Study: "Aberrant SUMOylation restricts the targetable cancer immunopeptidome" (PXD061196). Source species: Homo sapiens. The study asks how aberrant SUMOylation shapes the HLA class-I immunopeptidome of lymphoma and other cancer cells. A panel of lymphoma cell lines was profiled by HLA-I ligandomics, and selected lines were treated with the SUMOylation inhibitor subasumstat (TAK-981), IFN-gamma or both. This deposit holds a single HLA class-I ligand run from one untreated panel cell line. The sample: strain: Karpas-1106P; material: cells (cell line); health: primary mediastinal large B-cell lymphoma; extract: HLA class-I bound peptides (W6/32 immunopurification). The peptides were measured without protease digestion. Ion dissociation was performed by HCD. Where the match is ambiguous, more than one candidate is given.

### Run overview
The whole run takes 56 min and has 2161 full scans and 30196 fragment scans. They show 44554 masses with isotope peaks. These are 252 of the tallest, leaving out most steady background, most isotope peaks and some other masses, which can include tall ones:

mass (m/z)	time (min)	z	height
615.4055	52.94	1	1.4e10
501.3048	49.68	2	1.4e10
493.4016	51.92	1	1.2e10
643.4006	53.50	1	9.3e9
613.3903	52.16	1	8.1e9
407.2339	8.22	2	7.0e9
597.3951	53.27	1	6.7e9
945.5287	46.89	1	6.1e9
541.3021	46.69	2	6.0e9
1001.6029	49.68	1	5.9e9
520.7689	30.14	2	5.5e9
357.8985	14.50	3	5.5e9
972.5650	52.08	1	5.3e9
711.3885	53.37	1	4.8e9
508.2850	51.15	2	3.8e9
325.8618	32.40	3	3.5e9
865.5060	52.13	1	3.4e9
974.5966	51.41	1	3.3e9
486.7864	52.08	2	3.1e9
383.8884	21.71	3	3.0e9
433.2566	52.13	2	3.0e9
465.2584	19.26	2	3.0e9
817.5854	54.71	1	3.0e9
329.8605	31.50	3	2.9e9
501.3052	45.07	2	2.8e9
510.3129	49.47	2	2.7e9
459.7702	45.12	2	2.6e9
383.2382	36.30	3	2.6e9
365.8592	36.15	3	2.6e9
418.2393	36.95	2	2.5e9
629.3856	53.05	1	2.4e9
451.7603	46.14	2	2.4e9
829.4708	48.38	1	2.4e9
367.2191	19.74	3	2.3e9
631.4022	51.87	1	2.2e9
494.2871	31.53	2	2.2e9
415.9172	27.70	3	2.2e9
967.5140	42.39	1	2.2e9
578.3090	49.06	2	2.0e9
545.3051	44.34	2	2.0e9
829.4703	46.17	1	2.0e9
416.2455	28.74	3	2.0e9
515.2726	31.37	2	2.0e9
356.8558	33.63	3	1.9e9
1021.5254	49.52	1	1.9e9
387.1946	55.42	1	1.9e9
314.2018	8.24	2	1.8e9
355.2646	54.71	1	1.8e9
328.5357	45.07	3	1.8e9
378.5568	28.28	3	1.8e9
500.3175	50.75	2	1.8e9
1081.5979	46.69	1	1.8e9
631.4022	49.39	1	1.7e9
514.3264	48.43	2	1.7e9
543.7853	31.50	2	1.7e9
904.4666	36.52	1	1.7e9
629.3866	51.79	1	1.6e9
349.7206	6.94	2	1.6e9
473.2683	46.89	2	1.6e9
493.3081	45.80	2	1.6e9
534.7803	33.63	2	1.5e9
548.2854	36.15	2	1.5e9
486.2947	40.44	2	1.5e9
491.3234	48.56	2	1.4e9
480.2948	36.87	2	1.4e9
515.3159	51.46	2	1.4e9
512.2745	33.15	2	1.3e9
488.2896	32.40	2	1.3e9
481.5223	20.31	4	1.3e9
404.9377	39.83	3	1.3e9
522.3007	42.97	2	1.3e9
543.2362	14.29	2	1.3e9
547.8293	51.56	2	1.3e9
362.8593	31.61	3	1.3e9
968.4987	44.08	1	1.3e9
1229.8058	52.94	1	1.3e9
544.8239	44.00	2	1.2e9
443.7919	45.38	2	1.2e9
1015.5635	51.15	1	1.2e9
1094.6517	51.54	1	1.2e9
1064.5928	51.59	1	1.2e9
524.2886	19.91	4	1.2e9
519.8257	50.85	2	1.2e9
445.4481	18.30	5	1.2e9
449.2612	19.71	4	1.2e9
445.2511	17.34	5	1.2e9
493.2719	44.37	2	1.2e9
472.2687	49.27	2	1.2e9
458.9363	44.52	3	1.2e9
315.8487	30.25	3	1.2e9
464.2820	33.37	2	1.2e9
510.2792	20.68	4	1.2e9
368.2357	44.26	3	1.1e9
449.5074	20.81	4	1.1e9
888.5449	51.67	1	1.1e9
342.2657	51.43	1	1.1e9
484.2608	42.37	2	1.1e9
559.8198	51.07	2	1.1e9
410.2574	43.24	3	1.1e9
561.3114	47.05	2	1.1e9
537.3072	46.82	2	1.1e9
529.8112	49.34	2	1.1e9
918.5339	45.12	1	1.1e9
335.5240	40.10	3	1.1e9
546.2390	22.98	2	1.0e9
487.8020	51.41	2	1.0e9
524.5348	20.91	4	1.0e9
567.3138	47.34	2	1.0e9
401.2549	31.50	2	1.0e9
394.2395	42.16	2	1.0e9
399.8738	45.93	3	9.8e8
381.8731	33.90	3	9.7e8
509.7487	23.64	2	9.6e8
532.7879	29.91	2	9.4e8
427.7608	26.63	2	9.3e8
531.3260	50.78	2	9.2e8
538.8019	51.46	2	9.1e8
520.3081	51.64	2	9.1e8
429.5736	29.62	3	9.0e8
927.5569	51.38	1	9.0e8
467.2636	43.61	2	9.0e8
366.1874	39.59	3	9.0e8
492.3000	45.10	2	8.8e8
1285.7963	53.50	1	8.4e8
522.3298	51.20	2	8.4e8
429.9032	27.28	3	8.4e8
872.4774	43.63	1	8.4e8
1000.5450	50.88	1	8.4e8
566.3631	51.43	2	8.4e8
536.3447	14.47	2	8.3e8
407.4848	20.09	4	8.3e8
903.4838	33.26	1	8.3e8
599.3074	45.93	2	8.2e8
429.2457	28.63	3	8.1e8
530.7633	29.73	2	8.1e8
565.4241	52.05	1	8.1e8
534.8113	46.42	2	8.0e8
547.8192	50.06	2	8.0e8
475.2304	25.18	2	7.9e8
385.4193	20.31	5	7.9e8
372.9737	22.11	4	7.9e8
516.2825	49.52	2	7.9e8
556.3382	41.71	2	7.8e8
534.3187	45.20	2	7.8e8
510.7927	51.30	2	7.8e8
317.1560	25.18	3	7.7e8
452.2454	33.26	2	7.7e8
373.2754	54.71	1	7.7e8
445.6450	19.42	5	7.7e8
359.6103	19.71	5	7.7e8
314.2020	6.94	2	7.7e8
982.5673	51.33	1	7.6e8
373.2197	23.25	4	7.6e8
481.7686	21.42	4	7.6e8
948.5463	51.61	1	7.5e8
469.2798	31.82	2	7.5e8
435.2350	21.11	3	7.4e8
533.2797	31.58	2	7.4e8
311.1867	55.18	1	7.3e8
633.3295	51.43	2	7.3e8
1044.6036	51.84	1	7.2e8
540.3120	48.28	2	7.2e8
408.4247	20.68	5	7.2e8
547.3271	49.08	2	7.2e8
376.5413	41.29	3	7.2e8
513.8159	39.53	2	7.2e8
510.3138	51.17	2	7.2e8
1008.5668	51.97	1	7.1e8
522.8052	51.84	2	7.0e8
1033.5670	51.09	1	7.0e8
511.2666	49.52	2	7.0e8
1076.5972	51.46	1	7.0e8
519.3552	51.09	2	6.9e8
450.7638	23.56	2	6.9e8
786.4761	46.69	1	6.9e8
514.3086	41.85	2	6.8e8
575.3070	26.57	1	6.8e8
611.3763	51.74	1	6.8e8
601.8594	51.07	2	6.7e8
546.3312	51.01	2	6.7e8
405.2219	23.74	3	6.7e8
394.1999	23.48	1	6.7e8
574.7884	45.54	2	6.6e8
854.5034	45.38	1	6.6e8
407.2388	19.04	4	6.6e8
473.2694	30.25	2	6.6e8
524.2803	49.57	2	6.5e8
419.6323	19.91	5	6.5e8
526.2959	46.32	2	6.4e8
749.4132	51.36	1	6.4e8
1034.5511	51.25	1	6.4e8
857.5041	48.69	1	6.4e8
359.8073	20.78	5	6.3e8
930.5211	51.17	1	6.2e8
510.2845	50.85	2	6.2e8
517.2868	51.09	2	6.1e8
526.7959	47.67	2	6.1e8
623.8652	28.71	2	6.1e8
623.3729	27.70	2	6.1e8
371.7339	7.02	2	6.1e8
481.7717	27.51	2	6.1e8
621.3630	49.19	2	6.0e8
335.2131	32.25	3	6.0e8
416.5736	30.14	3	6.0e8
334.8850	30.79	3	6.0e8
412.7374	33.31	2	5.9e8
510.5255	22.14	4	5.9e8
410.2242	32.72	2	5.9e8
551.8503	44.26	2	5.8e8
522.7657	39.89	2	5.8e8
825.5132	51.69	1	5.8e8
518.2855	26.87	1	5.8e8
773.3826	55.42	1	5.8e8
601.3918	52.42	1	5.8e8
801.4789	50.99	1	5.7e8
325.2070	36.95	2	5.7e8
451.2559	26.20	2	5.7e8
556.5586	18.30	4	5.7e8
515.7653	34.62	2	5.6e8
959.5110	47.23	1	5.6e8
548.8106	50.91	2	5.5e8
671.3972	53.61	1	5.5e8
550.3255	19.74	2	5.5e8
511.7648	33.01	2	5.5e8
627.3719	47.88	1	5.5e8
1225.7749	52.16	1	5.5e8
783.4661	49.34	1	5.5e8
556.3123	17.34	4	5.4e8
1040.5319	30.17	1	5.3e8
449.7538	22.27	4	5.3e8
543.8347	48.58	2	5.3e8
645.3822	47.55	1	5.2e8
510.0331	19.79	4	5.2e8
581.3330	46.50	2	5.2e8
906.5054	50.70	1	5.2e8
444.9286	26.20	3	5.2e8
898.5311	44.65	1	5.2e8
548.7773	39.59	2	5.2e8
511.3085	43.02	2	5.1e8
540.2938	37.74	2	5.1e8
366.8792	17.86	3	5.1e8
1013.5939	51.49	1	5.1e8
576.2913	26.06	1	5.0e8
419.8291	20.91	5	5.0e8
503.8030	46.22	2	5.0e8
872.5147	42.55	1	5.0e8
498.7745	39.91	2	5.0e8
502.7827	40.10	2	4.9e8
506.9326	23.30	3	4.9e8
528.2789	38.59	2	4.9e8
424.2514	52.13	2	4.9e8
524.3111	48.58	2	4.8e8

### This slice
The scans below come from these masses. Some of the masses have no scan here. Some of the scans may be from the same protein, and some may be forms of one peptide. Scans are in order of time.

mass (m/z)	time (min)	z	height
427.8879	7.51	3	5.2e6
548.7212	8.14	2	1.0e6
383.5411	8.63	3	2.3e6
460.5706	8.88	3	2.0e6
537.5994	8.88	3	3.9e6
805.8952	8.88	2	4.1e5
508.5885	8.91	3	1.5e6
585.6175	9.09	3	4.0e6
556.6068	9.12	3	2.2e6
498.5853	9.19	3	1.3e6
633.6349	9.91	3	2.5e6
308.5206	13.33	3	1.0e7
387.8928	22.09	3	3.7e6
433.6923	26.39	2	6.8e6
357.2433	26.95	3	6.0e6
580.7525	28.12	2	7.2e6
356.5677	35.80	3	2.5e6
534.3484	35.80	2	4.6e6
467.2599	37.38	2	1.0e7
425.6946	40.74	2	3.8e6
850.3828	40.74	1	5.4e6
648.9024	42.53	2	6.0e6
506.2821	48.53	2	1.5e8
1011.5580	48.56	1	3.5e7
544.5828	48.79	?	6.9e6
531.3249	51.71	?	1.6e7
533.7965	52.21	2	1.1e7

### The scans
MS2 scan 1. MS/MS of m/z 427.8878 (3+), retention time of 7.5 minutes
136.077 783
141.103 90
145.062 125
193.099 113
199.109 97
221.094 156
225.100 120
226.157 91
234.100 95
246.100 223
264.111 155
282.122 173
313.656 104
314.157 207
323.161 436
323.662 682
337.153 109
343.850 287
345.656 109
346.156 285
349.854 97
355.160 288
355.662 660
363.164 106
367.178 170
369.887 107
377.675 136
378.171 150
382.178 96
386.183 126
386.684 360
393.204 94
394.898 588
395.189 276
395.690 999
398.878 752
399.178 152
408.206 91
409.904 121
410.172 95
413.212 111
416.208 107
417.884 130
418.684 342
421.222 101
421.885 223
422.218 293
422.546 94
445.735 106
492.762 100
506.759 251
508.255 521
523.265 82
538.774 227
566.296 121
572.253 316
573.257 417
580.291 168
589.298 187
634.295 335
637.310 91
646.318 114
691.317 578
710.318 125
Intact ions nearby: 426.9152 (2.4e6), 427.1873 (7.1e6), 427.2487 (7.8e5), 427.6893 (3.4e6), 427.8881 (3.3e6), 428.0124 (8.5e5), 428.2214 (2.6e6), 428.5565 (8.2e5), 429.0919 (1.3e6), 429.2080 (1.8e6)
Interpretation: STRRSGGGGGRFS
Est. probability: 0.90
Source protein: Keratin, type II cytoskeletal 1 (KRT1, P04264) (or a close relative), a common contaminant
Annotated peaks: 398.88 (y12(3+)) | 422.22 (precursor-18(3+) isotope) | 506.76 (b11-17(2+)) | 538.77 (y11-17(2+)) | 421.89 (precursor-18(3+)) | 589.30 (y12-17(2+)) | 580.29 (y6) | 382.18 (y9-18(2+)) | 637.31 (y7) | 523.27 (y5)

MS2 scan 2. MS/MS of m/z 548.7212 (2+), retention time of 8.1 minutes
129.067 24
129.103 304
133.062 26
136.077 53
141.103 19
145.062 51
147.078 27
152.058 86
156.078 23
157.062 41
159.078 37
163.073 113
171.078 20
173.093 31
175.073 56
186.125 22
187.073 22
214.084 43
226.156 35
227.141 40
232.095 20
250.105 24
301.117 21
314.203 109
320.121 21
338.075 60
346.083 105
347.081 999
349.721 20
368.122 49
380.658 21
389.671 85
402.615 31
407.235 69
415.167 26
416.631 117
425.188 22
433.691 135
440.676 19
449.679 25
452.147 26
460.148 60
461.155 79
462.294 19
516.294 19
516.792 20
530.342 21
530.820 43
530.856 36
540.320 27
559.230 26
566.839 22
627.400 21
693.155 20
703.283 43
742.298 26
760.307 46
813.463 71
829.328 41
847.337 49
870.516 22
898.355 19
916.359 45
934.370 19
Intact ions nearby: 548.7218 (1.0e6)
Interpretation: GGHGSYGSGSSSG
Est. probability: 0.90
Source protein: Keratin, type II cytoskeletal 1 (KRT1, P04264) (or a close relative), a common contaminant
Annotated peaks: 163.07 (y2) | 136.08 (immonium Y) | 145.06 (y2-18) | 847.34 (b10) | 760.31 (b9) | 916.36 (b11-18) | 703.28 (b8) | 829.33 (b10-18) | 742.30 (b9-18) | 415.17 (b10-18(2+)) | 559.23 (b6) | 250.11 (y3) | 380.66 (b9(2+)) | 232.10 (y3-18) | 934.37 (b11)

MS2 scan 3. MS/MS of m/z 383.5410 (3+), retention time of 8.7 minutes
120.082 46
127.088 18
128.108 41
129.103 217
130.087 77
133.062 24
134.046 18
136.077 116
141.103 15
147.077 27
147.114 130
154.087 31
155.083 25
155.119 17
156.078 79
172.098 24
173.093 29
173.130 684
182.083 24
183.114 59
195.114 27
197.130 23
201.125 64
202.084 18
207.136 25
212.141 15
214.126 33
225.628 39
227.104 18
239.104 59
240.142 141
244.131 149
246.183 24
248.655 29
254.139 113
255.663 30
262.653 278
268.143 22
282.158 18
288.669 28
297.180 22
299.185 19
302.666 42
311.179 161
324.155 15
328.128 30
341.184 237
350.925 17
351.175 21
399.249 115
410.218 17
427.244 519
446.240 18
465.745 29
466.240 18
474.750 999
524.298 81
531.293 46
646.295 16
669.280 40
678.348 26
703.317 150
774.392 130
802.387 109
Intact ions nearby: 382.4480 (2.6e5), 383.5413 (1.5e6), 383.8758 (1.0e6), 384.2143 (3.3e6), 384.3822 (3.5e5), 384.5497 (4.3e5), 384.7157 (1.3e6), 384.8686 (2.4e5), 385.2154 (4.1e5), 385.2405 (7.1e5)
Interpretation: SIGGRGSSSGGVK
Est. probability: 0.99
Source protein: Keratin, type II cytoskeletal 1 (KRT1, P04264) (or a close relative), a common contaminant
Annotated peaks: 474.75 (y11(2+)) | 173.13 (a2) | 129.10 (y1-18) | 147.11 (y1) | 130.09 (y1-17) | 201.13 (b2) | 183.11 (b2-18) | 531.29 (y12(2+)) | 465.75 (y11-18(2+)) | 678.35 (y8) | 246.18 (y2) | 466.24 (y11-17(2+)) | 446.24 (y10(2+)) | 202.08 (internal SGG)

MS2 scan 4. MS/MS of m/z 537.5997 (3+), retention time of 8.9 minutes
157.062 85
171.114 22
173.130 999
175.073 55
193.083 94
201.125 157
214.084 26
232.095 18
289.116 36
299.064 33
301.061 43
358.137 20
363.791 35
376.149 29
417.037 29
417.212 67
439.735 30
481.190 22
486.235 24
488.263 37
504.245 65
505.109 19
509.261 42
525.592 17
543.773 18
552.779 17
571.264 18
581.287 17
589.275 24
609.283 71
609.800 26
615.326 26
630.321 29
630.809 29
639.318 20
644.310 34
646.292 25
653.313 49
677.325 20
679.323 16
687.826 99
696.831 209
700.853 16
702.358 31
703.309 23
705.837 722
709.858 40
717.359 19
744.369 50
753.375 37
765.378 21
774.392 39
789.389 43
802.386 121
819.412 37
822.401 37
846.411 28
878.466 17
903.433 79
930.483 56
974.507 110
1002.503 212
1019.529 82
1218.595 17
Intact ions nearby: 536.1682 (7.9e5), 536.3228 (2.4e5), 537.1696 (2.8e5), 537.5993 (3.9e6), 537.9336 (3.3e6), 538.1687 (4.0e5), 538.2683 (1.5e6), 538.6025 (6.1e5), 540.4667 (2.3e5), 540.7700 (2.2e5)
Compared with scan 3, the neutral mass is about 462.18 Da heavier. The peaks in common include scan 3's b2. Moved by the same mass, divided by the ion's charge: that scan's y1 to 609.28 (y7 here), y10(2+) to 677.33 (y16(2+) here), y11(2+) to 705.84 (y17(2+) here).
Interpretation: SIGGRGSSSGGVKSSGGSS
Est. probability: 0.99
Source protein: Keratin, type II cytoskeletal 1 (KRT1, P04264) (or a close relative), a common contaminant
Annotated peaks: 173.13 (a2) | 705.84 (y17(2+)) | 1002.50 (b12) | 696.83 (y17-18(2+)) | 201.13 (b2) | 974.51 (a12) | 193.08 (y2) | 903.43 (b11) | 609.28 (y7) | 175.07 (y2-18) | 744.37 (b18-18(2+)) | 789.39 (b9) | 709.86 (b17(2+)) | 753.38 (b18(2+)) | 822.40 (y10) | 289.12 (y4-18) | 702.36 (b8) | 376.15 (y5-18) | 846.41 (b10) | 615.33 (b7) | 481.19 (y6) | 171.11 (internal IG) | 765.38 (y9) | 677.33 (y16(2+)) | 232.10 (y3-18) | 700.85 (b17-18(2+))

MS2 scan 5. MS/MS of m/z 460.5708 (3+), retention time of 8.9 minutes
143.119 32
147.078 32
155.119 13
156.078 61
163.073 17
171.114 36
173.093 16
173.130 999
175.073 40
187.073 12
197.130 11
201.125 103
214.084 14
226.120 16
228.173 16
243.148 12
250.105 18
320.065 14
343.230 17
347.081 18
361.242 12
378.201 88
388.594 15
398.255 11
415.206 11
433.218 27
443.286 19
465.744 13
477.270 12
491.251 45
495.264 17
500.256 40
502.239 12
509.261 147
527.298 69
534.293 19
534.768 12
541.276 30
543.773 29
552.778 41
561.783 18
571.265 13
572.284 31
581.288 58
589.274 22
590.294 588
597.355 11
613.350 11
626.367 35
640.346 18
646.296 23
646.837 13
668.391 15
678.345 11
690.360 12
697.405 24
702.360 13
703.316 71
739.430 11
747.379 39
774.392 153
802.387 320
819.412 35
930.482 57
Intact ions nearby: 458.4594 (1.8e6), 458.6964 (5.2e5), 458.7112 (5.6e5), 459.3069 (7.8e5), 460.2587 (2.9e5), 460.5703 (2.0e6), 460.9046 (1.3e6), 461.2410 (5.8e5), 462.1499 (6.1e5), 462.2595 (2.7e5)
Against scan 4, the neutral mass is about 231.09 Da lighter. Shared peaks include scan 4's b2 and b8. Shifted by that mass, divided by the ion's charge: scan 4's y6 to 250.11 (y3 here), y7 to 378.20 (y4 here), y9 to 534.29 (y6 here), y16(2+) to 561.78 (y13(2+) here), y17(2+) to 590.29 (y14(2+) here).
Interpretation: SIGGRGSSSGGVKSSG
Est. probability: 0.99
Source protein: Keratin, type II cytoskeletal 1 (KRT1, P04264) (or a close relative), a common contaminant
Annotated peaks: 173.13 (a2) | 590.29 (y14(2+)) | 201.13 (b2) | 378.20 (y4) | 581.29 (y14-18(2+)) | 552.78 (y13-18(2+)) | 175.07 (internal SS) | 171.11 (internal IG) | 147.08 (internal SS-28) | 143.12 (internal IG-28) | 534.29 (y6) | 561.78 (y13(2+)) | 250.11 (y3) | 163.07 (y2) | 228.17 (internal VK) | 702.36 (b8) | 646.84 (y15(2+)) | 477.27 (y5) | 678.35 (y8)

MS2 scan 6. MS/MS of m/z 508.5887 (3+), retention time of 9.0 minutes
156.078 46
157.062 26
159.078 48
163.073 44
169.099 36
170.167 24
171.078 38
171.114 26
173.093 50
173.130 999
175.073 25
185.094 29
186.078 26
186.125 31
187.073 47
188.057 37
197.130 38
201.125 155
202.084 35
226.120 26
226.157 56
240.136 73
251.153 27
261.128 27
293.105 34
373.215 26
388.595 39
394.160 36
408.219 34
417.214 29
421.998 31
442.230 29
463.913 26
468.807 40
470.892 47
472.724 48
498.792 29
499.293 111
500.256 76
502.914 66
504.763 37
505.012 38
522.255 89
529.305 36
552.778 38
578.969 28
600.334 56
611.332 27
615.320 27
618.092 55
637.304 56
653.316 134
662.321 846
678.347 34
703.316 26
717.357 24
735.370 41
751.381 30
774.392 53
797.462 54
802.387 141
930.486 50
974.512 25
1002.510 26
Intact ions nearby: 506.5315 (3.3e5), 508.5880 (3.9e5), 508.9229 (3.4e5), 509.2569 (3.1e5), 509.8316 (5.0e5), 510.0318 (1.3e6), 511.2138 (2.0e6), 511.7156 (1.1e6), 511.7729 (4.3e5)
Relative to scan 4, the neutral mass is about 87.03 Da lighter. Recurring here: that scan's b2, b7 and b12. Moved by the same mass, divided by the ion's charge: scan 4's y6 to 394.16 (y5 here), y7 to 522.26 (y6 here), y9 to 678.35 (y8 here), y10 to 735.37 (y9 here), y17(2+) to 662.32 (y16(2+) here).
Interpretation: SIGGRGSSSGGVKSSGGS
Est. probability: 0.90
Source protein: Keratin, type II cytoskeletal 1 (KRT1, P04264) (or a close relative), a common contaminant
Annotated peaks: 173.13 (a2) | 662.32 (y16(2+)) | 201.13 (b2) | 653.32 (y16-18(2+)) | 522.26 (y6) | 240.14 (b3-18) | 502.91 (precursor-17(3+)) | 163.07 (y2) | 735.37 (y9) | 394.16 (y5) | 202.08 (y3-18) | 678.35 (y8) | 615.32 (b7) | 157.06 (internal SS-18) | 1002.51 (b12) | 171.11 (internal IG) | 974.51 (a12) | 175.07 (internal SS) | 717.36 (y9-18)

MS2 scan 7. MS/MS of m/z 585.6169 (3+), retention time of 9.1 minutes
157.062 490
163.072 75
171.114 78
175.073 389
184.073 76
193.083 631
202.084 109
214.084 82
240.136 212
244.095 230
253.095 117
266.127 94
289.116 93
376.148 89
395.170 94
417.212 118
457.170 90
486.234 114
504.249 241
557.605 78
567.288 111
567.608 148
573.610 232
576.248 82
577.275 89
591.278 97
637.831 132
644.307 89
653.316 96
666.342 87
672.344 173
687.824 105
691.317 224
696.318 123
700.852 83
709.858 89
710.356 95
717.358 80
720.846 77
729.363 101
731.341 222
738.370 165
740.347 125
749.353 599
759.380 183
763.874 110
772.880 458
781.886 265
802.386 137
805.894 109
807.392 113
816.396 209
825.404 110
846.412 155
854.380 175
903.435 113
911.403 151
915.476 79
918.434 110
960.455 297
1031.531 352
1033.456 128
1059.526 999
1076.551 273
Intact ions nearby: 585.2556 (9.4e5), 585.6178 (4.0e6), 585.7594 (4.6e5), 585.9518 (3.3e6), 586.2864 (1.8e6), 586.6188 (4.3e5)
Relative to scan 4, this peptide measures about 144.05 Da heavier. The peaks in common include scan 4's y2. Moved by the same mass, divided by the ion's charge: that scan's b7 to 759.38 (b9 here), b8 to 846.41 (b10 here), b17(2+) to 781.89 (b19(2+) here), b18(2+) to 825.40 (b20(2+) here), y16(2+) to 749.35 (y18(2+) here).
Interpretation: GSIGGRGSSSGGVKSSGGSSS
Est. probability: 0.99
Source protein: Keratin, type II cytoskeletal 1 (KRT1, P04264) (or a close relative), a common contaminant
Annotated peaks: 1059.53 (b13) | 193.08 (y2) | 749.35 (y18(2+)) | 772.88 (b19-18(2+)) | 175.07 (y2-18) | 1031.53 (a13) | 960.46 (b12) | 781.89 (b19(2+)) | 240.14 (b3-18) | 816.40 (b20-18(2+)) | 759.38 (b9) | 672.34 (b8) | 738.37 (b18(2+)) | 846.41 (b10) | 637.83 (b15(2+)) | 740.35 (y18-18(2+)) | 696.32 (y8) | 903.44 (b11) | 825.40 (b20(2+)) | 202.08 (internal SGG) | 805.89 (y19(2+)) | 729.36 (b18-18(2+)) | 710.36 (b17(2+) isotope) | 289.12 (internal SSGG) | 376.15 (y5-18) | 709.86 (b17(2+)) | 700.85 (b17-18(2+)) | 171.11 (internal IG) | 720.85 (y17(2+)) | 184.07 (internal SGG-18)

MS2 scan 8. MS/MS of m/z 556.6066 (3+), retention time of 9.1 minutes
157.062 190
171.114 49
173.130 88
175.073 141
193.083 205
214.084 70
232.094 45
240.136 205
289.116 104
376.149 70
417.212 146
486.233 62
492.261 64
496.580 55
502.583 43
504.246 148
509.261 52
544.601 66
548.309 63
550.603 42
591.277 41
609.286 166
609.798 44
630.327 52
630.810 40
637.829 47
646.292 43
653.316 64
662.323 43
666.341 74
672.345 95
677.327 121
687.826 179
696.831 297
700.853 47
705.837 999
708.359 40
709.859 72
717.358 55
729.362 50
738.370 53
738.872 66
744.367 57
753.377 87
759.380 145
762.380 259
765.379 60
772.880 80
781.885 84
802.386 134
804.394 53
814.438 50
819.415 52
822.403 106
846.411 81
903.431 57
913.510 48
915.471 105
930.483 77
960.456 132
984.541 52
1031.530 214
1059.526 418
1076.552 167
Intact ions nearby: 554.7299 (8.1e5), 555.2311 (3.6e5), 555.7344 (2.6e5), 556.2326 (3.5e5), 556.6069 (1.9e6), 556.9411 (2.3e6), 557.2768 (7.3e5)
Compared with scan 4, the neutral mass is about 57.02 Da heavier. Shared peaks include scan 4's y2, y7, y9, y10, y16(2+) and y17(2+). Shifted by that mass: scan 4's b7 to 672.35 (b8 here), b8 to 759.38 (b9 here), b9 to 846.41 (b10 here), b10 to 903.43 (b11 here), b11 to 960.46 (b12 here).
Interpretation: GSIGGRGSSSGGVKSSGGSS
Est. probability: 0.99
Source protein: Keratin, type II cytoskeletal 1 (KRT1, P04264) (or a close relative), a common contaminant
Annotated peaks: 705.84 (y17(2+)) | 1059.53 (b13) | 696.83 (y17-18(2+)) | 762.38 (y18(2+)) | 1031.53 (a13) | 193.08 (y2) | 240.14 (b3-18) | 609.29 (y7) | 759.38 (b9) | 175.07 (y2-18) | 960.46 (b12) | 677.33 (y16(2+)) | 822.40 (y10) | 289.12 (y4-18) | 672.35 (b8) | 753.38 (y18-18(2+)) | 781.89 (b19(2+)) | 846.41 (b10) | 772.88 (b19-18(2+)) | 709.86 (b17(2+)) | 376.15 (y5-18) | 738.87 (b18(2+) isotope) | 765.38 (y9) | 903.43 (b11) | 738.37 (b18(2+)) | 804.39 (y10-18) | 729.36 (b18-18(2+)) | 171.11 (internal IG) | 700.85 (b17-18(2+)) | 637.83 (b15(2+)) | 232.09 (y3-18) | 550.60 (precursor-18(3+)) | 591.28 (y7-18) | 708.36 (y8)

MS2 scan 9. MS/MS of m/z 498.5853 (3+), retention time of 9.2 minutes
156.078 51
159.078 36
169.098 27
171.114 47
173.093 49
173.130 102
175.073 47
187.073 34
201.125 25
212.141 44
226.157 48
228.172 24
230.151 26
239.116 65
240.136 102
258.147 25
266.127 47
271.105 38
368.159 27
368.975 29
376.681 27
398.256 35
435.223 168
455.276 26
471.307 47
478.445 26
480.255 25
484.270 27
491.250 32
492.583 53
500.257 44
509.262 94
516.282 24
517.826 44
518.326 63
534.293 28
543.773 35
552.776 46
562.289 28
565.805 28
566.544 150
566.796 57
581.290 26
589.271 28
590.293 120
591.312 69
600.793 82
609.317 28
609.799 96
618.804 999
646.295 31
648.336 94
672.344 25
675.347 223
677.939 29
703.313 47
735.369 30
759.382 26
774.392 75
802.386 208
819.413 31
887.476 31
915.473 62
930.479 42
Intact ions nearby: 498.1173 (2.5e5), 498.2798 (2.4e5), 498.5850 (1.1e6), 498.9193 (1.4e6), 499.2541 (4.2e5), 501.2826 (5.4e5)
Compared with scan 5, this peptide measures about 114.04 Da heavier. Moved by the same mass, divided by the ion's charge: scan 5's y5 to 591.31 (y7 here), y6 to 648.34 (y8 here), y13(2+) to 618.80 (y15(2+) here).
Interpretation: GSIGGRGSSSGGVKSSGG
Est. probability: 0.99
Source protein: Keratin, type II cytoskeletal 1 (KRT1, P04264) (or a close relative), a common contaminant
Annotated peaks: 618.80 (y15(2+)) | 675.35 (y16(2+)) | 435.22 (y5) | 590.29 (y14(2+)) | 173.13 (internal SI-28) | 240.14 (b3-18) | 609.80 (y15-18(2+)) | 648.34 (y8) | 591.31 (y7) | 492.58 (precursor-18(3+)) | 171.11 (internal IG) | 175.07 (internal SS) | 552.78 (y13-18(2+)) | 735.37 (y9) | 534.29 (y6) | 581.29 (y14-18(2+)) | 759.38 (b9) | 230.15 (a3) | 201.13 (internal SI) | 672.34 (b8) | 258.15 (b3) | 516.28 (y6-18) | 228.17 (internal VK)

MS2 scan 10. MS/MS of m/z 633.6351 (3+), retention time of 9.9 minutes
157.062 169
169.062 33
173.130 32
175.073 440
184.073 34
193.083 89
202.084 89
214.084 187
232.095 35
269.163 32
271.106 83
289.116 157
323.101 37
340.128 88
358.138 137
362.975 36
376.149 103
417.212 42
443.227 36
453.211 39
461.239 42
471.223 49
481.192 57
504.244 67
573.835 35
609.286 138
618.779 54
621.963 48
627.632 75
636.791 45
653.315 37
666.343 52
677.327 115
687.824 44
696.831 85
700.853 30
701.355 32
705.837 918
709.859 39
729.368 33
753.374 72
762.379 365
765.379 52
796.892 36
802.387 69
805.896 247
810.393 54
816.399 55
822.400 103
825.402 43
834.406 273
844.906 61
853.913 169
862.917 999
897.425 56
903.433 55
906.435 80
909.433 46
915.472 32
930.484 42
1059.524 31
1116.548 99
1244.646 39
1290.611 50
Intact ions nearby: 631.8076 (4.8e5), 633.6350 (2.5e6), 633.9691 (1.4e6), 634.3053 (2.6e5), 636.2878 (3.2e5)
Against scan 8, the neutral mass is about 231.09 Da heavier. The peaks in common include that scan's y2, y7, y9, y10, y16(2+), y17(2+) and y18(2+). Moved by the same mass, divided by the ion's charge: scan 8's b8 to 903.43 (b11 here), b13 to 1290.61 (b16 here), b15(2+) to 753.37 (b18(2+) here), b17(2+) to 825.40 (b20(2+) here), b18(2+) to 853.91 (b21(2+) here).
Interpretation: SSGGSIGGRGSSSGGVKSSGGSS
Est. probability: 0.99
Source protein: Keratin, type II cytoskeletal 1 (KRT1, P04264) (or a close relative), a common contaminant
Annotated peaks: 862.92 (y21(2+)) | 705.84 (y17(2+)) | 175.07 (b2) | 762.38 (y18(2+)) | 834.41 (y20(2+)) | 805.90 (y19(2+)) | 214.08 (b3-18) | 853.91 (b21(2+)) | 157.06 (b2-18) | 289.12 (b4) | 609.29 (y7) | 358.14 (b5-18) | 677.33 (y16(2+)) | 376.15 (b5) | 822.40 (y10) | 202.08 (internal SGG) | 193.08 (y2) | 696.83 (y17-18(2+)) | 271.11 (b4-18) | 906.44 (y22(2+)) | 627.63 (precursor-18(3+)) | 753.37 (b18(2+)) | 844.91 (b21-18(2+)) | 481.19 (y6) | 897.43 (b22(2+)) | 816.40 (b10) | 903.43 (b11) | 765.38 (y9) | 1290.61 (b16) | 471.22 (b6-18) | 909.43 (y11) | 825.40 (b20(2+)) | 709.86 (b17(2+)) | 796.89 (b19(2+)) | 232.10 (b3) | 184.07 (internal SGG-18) | 701.36 (b17-18(2+) isotope) | 700.85 (b17-18(2+))

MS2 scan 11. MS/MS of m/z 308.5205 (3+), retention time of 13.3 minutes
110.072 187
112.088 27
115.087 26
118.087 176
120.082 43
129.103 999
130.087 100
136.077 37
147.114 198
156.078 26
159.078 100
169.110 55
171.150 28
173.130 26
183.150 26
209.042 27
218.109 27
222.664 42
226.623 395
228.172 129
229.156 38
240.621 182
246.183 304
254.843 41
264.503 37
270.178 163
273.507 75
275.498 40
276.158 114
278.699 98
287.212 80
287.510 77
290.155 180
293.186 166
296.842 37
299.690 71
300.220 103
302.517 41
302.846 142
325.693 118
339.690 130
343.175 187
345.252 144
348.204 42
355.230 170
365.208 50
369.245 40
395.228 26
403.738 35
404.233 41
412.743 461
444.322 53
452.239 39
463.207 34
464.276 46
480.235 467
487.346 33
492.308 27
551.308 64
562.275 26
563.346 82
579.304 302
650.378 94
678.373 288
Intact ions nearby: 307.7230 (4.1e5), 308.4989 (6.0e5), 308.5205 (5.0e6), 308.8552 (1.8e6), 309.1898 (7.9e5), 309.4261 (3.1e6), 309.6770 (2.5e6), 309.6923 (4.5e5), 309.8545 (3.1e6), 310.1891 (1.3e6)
Interpretation: DARHVVKV
Est. probability: 0.99
Source protein: Serine/threonine-protein kinase VRK2 (VRK2, Q86Y07)
Annotated peaks: 480.24 (b4) | 246.18 (y2) | 579.30 (b5) | 678.37 (b6) | 110.07 (immonium H) | 343.18 (b3) | 240.62 (b4(2+)) | 290.16 (b5(2+)) | 118.09 (y1) | 270.18 (y7(3+)) | 345.25 (y3) | 302.85 (precursor-17(3+)) | 339.69 (b6(2+)) | 228.17 (y2-18) | 159.08 (a2) | 650.38 (a6) | 551.31 (a5) | 444.32 (y4) | 365.21 (internal ARH) | 464.28 (internal ARHV) | 222.66 (y4(2+)) | 302.52 (precursor-18(3+)) | 369.25 (y6(2+)) | 452.24 (a4) | 229.16 (y2-17) | 403.74 (b7(2+)) | 463.21 (b4-17) | 492.31 (internal RHVV) | 112.09 (immonium R-17) | 173.13 (y3(2+)) | 562.28 (b5-17) | 395.23 (b7-17(2+))

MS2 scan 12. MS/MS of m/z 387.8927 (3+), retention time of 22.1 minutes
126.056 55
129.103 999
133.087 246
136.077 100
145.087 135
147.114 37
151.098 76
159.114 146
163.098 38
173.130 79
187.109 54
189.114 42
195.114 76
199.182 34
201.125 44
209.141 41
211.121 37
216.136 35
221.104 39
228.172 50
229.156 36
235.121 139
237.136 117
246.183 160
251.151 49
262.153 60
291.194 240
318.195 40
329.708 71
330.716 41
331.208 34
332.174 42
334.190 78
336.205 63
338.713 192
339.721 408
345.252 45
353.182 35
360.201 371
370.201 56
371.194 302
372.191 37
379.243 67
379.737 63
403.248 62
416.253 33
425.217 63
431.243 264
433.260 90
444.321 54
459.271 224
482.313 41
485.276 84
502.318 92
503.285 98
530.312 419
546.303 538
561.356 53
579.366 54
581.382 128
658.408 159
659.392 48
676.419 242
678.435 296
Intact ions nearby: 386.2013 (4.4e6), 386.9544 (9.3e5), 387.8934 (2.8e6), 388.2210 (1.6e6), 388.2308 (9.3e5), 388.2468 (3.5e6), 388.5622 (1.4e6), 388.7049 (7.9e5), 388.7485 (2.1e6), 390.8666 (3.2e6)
Interpretation: SKSISISVARGG
Est. probability: 0.99
Source protein: Keratin, type II cytoskeletal 1 (KRT1, P04264) (or a close relative), a common contaminant
Annotated peaks: 546.30 (y6) | 360.20 (y4) | 459.27 (y5) | 145.09 (y3(2+)) | 503.29 (b5) | 485.28 (b5-18) | 659.39 (y7) | 216.14 (b2) | 416.25 (b4)

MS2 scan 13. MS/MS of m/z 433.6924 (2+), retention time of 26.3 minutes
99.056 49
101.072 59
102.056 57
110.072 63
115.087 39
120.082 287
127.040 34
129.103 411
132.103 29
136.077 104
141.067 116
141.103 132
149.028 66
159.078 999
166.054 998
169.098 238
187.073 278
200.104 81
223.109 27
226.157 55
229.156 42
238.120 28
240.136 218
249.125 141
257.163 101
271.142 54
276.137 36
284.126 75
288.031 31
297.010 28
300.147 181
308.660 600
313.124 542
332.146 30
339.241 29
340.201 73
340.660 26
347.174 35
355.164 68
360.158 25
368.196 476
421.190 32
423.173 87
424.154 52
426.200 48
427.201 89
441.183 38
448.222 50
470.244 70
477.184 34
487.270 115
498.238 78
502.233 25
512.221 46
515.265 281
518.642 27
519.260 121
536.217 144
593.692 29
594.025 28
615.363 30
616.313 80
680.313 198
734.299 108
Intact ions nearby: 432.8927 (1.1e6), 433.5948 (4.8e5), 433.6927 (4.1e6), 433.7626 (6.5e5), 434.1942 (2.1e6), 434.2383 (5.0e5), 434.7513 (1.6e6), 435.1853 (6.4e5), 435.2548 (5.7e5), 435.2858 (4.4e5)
Interpretation: DAPAAQFM[+15.9949]
Est. probability: 0.99
Source protein: Kelch-like ECH-associated protein 1 (KEAP1, Q14145)
Annotated peaks: 159.08 (a2) | 166.05 (y1) | 313.12 (y2) | 368.20 (internal PAAQ) | 120.08 (immonium F) | 515.27 (internal PAAQF) | 187.07 (b2) | 169.10 (internal AP) | 240.14 (internal APA) | 680.31 (y6) | 249.13 (y2-64) | 141.10 (internal AP-28) | 519.26 (y5-64) | 423.17 (y3-18) | 200.10 (internal AQ) | 616.31 (y6-64) | 284.13 (b3) | 355.16 (b4) | 101.07 (immonium Q) | 102.06 (y1-64) | 271.14 (internal AAQ) | 424.15 (y3-17) | 448.22 (y4-64) | 426.20 (b5) | 512.22 (y4) | 441.18 (y3) | 276.14 (internal QF) | 347.17 (internal AQF)

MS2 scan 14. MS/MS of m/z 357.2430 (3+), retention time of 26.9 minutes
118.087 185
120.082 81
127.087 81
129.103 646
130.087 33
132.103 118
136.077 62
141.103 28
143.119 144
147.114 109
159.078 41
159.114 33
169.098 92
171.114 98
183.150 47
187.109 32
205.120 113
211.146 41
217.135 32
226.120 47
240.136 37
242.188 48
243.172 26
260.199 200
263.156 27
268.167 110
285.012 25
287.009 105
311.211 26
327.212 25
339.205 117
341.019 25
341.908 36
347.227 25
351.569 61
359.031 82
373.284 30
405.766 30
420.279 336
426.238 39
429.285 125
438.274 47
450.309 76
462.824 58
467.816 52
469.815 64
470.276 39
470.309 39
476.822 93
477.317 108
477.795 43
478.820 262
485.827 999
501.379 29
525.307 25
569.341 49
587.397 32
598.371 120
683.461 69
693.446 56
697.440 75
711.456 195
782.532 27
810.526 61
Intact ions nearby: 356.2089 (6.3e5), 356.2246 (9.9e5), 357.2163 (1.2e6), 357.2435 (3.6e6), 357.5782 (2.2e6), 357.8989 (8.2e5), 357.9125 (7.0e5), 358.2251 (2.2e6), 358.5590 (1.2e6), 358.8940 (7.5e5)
Interpretation: VARLEKIKI
Est. probability: 0.98
Source protein: Vacuolar ATPase assembly protein VMA12 (VMA12, Q8N511)
Annotated peaks: 485.83 (y8(2+)) | 260.20 (y2) | 143.12 (a2) | 132.10 (y1) | 477.32 (y8-17(2+)) | 171.11 (b2) | 476.82 (y8-18(2+)) | 450.31 (y7(2+)) | 697.44 (b6) | 469.82 (b8(2+)) | 810.53 (b7) | 351.57 (precursor-17(3+)) | 569.34 (b5) | 242.19 (y2-18) | 470.28 (internal ARLE) | 373.28 (y3) | 405.77 (b7(2+)) | 501.38 (y4) | 782.53 (a7) | 243.17 (y2-17) | 327.21 (b3)

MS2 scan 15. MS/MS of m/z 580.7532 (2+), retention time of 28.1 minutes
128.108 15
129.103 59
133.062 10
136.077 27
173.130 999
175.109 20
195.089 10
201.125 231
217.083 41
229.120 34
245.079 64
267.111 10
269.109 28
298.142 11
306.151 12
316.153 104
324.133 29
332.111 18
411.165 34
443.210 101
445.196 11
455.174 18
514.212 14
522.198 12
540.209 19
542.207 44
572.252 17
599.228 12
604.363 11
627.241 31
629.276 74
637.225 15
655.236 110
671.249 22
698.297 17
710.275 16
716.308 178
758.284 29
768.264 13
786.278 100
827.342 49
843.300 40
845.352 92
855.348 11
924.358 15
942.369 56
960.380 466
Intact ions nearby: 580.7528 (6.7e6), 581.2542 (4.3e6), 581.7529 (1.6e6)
Interpretation: SLDESGEHMGV
Est. probability: 0.99
Source protein: Vacuolar protein sorting-associated protein 41 homolog (VPS41, P49754)
Annotated peaks: 173.13 (a2) | 960.38 (y9) | 201.13 (b2) | 716.31 (y7) | 316.15 (b3) | 443.21 (y4) | 845.35 (y8) | 629.28 (y6) | 245.08 (internal DE) | 942.37 (y9-18) | 827.34 (y8-18) | 217.08 (internal ES) | 229.12 (internal LD) | 411.17 (internal SGEH) | 324.13 (internal GEH) | 269.11 (internal HM) | 175.11 (y2) | 455.17 (internal GEHM) | 332.11 (internal DES) | 698.30 (y7-18) | 572.25 (y5) | 306.15 (y3) | 855.35 (b8) | 298.14 (b3-18) | 445.20 (b4) | 267.11 (internal EH)

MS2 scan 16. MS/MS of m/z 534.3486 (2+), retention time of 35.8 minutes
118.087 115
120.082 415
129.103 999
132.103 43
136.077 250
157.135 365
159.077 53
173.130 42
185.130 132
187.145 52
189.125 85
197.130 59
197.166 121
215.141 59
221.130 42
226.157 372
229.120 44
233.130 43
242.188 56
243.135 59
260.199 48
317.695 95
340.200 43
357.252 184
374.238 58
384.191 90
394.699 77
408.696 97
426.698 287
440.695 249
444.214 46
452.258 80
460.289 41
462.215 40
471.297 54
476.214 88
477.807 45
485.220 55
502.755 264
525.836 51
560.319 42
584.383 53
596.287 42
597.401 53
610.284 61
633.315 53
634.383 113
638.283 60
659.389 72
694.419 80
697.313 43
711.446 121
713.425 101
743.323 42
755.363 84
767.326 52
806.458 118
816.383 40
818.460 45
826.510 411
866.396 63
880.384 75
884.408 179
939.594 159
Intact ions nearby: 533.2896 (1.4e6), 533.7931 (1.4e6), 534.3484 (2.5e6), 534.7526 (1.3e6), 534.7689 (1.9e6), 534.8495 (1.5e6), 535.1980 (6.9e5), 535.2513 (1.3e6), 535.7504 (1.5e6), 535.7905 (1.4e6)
Interpretation: KILEINPKL
Est. probability: 0.99
Source protein: Tetratricopeptide repeat protein 12 (TTC12, Q9H892)
Annotated peaks: 826.51 (y7) | 357.25 (y3) | 939.59 (y8) | 711.45 (b6) | 713.43 (y6) | 694.42 (b6-17) | 242.19 (b2) | 471.30 (y4) | 584.38 (y5) | 597.40 (b5) | 525.84 (precursor-17(2+)) | 260.20 (y2) | 132.10 (y1) | 460.29 (b8-17(2+))

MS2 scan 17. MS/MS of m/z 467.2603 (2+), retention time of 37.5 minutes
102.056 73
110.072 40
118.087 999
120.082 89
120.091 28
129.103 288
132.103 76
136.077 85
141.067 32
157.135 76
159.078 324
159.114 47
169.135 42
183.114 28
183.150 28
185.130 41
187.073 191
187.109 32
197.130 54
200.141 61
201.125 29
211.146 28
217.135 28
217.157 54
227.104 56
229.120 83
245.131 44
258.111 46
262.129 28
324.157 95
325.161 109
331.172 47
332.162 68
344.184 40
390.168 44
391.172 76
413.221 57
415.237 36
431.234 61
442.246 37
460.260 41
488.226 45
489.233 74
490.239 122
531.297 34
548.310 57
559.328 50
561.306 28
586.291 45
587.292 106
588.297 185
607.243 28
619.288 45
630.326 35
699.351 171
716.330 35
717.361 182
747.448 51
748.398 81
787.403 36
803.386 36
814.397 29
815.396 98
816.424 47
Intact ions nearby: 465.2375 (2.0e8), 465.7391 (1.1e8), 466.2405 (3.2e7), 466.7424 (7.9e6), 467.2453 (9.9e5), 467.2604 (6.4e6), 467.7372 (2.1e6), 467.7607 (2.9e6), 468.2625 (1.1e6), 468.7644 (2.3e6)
Interpretation: DAAKPFSVV
Est. probability: 0.95
Source protein: Vacuolar protein sorting-associated protein 41 homolog (VPS41, P49754)
Annotated peaks: 118.09 (y1) | 159.08 (a2) | 187.07 (b2) | 717.36 (b7) | 699.35 (b7-18) | 120.08 (immonium F) | 332.16 (internal PFS) | 200.14 (internal AK) | 431.23 (internal PFSV) | 548.31 (y5) | 217.16 (y2) | 747.45 (y7) | 159.11 (internal SV-28) | 816.42 (b8) | 258.11 (b3) | 245.13 (internal PF) | 460.26 (internal KPFS) | 630.33 (b6) | 187.11 (internal SV) | 217.14 (internal PF-28)

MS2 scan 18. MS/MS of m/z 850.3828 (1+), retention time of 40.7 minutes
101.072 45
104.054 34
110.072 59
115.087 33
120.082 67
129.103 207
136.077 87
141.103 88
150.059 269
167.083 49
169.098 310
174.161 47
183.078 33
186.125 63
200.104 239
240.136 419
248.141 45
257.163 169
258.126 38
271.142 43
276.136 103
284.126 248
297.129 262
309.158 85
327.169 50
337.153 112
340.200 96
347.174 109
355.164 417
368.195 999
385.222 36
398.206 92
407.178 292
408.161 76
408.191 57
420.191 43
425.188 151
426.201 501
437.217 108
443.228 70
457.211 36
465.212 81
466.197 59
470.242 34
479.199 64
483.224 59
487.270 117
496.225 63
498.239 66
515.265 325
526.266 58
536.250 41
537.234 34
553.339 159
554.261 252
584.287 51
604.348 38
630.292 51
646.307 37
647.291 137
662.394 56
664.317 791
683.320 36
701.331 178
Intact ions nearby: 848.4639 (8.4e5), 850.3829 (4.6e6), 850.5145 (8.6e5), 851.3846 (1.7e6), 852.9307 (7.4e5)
Against scan 13, this peptide measures about 15.99 Da lighter. The peaks in common include that scan's b3, b4 and b5. Shifted by that mass: that scan's y1 to 150.06, y2 to 297.13, y3 to 425.19, y4 to 496.23, y6 to 664.32.
Interpretation: DAPAAQFM
Est. probability: 0.99
Source protein: Kelch-like ECH-associated protein 1 (KEAP1, Q14145)
Annotated peaks: 368.20 (internal PAAQ) | 664.32 (y6) | 426.20 (b5) | 240.14 (internal APA) | 355.16 (b4) | 515.27 (internal PAAQF) | 169.10 (internal AP) | 407.18 (y3-18) | 150.06 (y1) | 297.13 (y2) | 554.26 (b6) | 284.13 (b3) | 200.10 (internal AQ) | 701.33 (b7) | 425.19 (y3) | 647.29 (y6-17) | 337.15 (b4-18) | 347.17 (internal AQF) | 276.14 (internal QF) | 398.21 (a5) | 141.10 (internal AP-28) | 120.08 (immonium F) | 479.20 (y4-17) | 496.23 (y4) | 526.27 (a6) | 408.19 (b5-18) | 327.17 (a4) | 101.07 (immonium Q) | 248.14 (internal QF-28) | 271.14 (internal AAQ) | 536.25 (b6-18) | 683.32 (b7-18) | 537.23 (b6-17) | 104.05 (immonium M)

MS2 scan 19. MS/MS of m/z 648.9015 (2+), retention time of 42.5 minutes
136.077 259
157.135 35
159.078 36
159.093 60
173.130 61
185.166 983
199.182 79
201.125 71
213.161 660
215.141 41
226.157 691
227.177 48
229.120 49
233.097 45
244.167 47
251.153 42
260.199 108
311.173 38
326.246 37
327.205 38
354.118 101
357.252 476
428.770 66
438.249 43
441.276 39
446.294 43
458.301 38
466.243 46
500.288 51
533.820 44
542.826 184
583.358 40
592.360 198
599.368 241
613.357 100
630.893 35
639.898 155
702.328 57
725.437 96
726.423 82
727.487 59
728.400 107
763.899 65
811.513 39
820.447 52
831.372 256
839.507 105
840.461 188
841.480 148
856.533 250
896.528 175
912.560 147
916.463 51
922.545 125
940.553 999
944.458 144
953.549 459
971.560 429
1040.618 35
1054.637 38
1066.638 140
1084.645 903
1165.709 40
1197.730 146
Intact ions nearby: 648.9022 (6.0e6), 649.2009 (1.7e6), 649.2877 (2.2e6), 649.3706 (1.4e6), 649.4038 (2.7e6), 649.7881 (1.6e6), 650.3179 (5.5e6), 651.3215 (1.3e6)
Interpretation: VLLDERLTPKL
Est. probability: 0.99
Source protein: Interleukin-1 receptor-associated kinase 1 (IRAK1, P51617)
Annotated peaks: 940.55 (b8) | 185.17 (a2) | 1084.65 (y9) | 226.16 (internal PK) | 213.16 (b2) | 357.25 (y3) | 953.55 (y8-18) | 971.56 (y8) | 856.53 (y7) | 599.37 (y10(2+)) | 542.83 (y9(2+)) | 639.90 (precursor-18(2+)) | 912.56 (a8) | 1197.73 (y10) | 1066.64 (y9-18) | 922.55 (b8-18) | 260.20 (y2) | 839.51 (b7) | 726.42 (b6) | 199.18 (internal LL-28) | 201.13 (internal LD-28) | 428.77 (y7(2+)) | 727.49 (y6) | 500.29 (internal ERLT) | 229.12 (internal LD) | 227.18 (internal LL) | 533.82 (y9-18(2+)) | 215.14 (internal LT) | 1165.71 (b10) | 583.36 (b10(2+)) | 811.51 (a7) | 441.28 (b4) | 458.30 (y4) | 327.21 (internal TPK) | 326.25 (b3)

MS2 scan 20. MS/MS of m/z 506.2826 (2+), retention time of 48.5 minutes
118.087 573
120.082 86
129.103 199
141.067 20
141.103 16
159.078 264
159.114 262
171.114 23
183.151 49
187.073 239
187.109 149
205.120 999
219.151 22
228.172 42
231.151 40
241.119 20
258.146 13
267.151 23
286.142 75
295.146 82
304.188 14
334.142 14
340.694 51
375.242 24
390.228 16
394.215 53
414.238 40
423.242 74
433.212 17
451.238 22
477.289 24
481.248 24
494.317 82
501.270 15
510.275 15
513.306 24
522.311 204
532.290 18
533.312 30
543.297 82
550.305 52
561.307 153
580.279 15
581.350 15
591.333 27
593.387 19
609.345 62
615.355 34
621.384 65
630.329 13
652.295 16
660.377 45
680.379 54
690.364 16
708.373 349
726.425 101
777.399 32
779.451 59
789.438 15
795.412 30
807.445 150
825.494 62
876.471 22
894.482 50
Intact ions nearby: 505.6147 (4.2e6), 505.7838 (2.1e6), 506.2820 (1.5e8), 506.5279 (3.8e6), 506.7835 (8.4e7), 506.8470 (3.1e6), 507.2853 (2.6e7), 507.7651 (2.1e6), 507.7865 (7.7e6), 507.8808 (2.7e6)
Interpretation: DAVKFFVSV
Est. probability: 0.99
Source protein: C-Jun-amino-terminal kinase-interacting protein 3 (MAPK8IP3, Q9UPT6)
Annotated peaks: 205.12 (y2) | 118.09 (y1) | 708.37 (b6) | 159.08 (a2) | 187.07 (b2) | 522.31 (internal VKFF) | 561.31 (b5) | 807.45 (b7) | 187.11 (y2-18) | 726.43 (y6) | 120.08 (immonium F) | 295.15 (internal FF) | 543.30 (b5-18) | 286.14 (b3) | 423.24 (internal KFF) | 825.49 (y7) | 779.45 (a7) | 680.38 (a6) | 394.22 (internal FFV) | 894.48 (b8) | 228.17 (internal VK) | 414.24 (b4) | 533.31 (a5) | 481.25 (internal FFVS) | 375.24 (internal VKF) | 267.15 (internal FF-28) | 171.11 (internal AV) | 876.47 (b8-18) | 690.36 (b6-18) | 789.44 (b7-18) | 304.19 (y3) | 258.15 (a3)

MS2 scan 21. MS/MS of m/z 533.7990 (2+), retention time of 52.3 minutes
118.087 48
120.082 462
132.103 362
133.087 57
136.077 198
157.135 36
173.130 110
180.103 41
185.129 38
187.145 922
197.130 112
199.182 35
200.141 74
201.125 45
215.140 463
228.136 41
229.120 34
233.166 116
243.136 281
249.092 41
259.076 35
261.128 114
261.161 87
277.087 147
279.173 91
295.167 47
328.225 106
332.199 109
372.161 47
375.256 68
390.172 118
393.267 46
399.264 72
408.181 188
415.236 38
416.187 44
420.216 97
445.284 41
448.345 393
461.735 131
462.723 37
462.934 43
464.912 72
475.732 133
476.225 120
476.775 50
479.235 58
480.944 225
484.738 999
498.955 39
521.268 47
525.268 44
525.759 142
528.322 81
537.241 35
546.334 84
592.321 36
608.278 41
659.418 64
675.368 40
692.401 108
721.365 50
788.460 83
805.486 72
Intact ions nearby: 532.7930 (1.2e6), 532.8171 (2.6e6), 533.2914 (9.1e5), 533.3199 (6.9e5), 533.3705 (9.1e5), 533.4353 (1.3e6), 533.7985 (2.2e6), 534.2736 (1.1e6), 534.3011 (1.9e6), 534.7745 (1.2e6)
Interpretation: TLLAFIM[+15.9949]EL
Est. probability: 0.99
Source protein: Lipopolysaccharide-responsive and beige-like anchor protein (LRBA, P50851)
Annotated peaks: 187.15 (a2) | 215.14 (b2) | 120.08 (immonium F) | 132.10 (y1) | 243.14 (y2-18) | 408.18 (y3) | 277.09 (internal M[+15.9949]E) | 390.17 (y3-18) | 233.17 (internal FI-28) | 261.13 (internal IM[+15.9949]) | 197.13 (b2-18) | 332.20 (internal LAF) | 328.23 (b3) | 261.16 (internal FI) | 546.33 (b5) | 788.46 (y7-64) | 528.32 (b5-18) | 399.26 (b4) | 659.42 (b6) | 479.24 (internal AFIM[+15.9949]) | 721.37 (y6-18) | 521.27 (y4) | 445.28 (internal LLAF) | 249.09 (internal M[+15.9949]E-28) | 185.13 (internal LA) | 157.14 (internal LA-28) | 537.24 (internal FIM[+15.9949]E) | 259.08 (internal M[+15.9949]E-18)

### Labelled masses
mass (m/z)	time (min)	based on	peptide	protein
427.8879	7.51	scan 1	STRRSGGGGGRFS	KRT1 (or a close relative), a contaminant
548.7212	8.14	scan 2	GGHGSYGSGSSSG	KRT1 (or a close relative), a contaminant
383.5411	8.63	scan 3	SIGGRGSSSGGVK	KRT1 (or a close relative), a contaminant
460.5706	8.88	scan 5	SIGGRGSSSGGVKSSG	KRT1 (or a close relative), a contaminant
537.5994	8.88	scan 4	SIGGRGSSSGGVKSSGGSS	KRT1 (or a close relative), a contaminant
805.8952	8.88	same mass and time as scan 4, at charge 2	SIGGRGSSSGGVKSSGGSS	KRT1 (or a close relative), a contaminant
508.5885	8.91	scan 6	SIGGRGSSSGGVKSSGGS	KRT1 (or a close relative), a contaminant
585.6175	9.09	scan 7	GSIGGRGSSSGGVKSSGGSSS	KRT1 (or a close relative), a contaminant
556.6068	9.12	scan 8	GSIGGRGSSSGGVKSSGGSS	KRT1 (or a close relative), a contaminant
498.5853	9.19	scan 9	GSIGGRGSSSGGVKSSGG	KRT1 (or a close relative), a contaminant
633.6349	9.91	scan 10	SSGGSIGGRGSSSGGVKSSGGSS	KRT1 (or a close relative), a contaminant
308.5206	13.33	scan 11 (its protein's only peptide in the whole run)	DARHVVKV	VRK2 (rests on one peptide)
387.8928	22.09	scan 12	SKSISISVARGG	KRT1 (or a close relative), a contaminant
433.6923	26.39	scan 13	DAPAAQFM[+15.9949]	KEAP1
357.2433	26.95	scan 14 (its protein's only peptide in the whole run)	VARLEKIKI	VMA12 (rests on one peptide)
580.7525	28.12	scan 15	SLDESGEHMGV	VPS41
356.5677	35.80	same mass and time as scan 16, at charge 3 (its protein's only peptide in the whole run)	KILEINPKL	TTC12 (rests on one peptide)
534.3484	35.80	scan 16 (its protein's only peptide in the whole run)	KILEINPKL	TTC12 (rests on one peptide)
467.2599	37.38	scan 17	DAAKPFSVV	VPS41
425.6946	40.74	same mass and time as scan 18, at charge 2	DAPAAQFM	KEAP1
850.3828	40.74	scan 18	DAPAAQFM	KEAP1
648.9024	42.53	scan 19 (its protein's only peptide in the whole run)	VLLDERLTPKL	IRAK1 (rests on one peptide)
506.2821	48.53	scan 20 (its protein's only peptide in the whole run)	DAVKFFVSV	MAPK8IP3 (rests on one peptide)
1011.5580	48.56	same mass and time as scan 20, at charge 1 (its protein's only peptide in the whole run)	DAVKFFVSV	MAPK8IP3 (rests on one peptide)
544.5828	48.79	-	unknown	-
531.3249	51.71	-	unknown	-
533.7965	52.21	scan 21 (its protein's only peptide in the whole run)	TLLAFIM[+15.9949]EL	LRBA (rests on one peptide)

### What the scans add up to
- Scans 1, 2, 3, 4, 5, 6, 7, 8, 9, 10 and 12: 11 peptides of Keratin, type II cytoskeletal 1 (KRT1, P04264), a common contaminant. These scans cover residues 35-47, 73-84, 573-585 and 608-631 of its 644 residues.
- Scans 15 and 17: 2 peptides of Vacuolar protein sorting-associated protein 41 homolog (VPS41, P49754). These scans cover residues 91-101 and 802-810 of its 854 residues.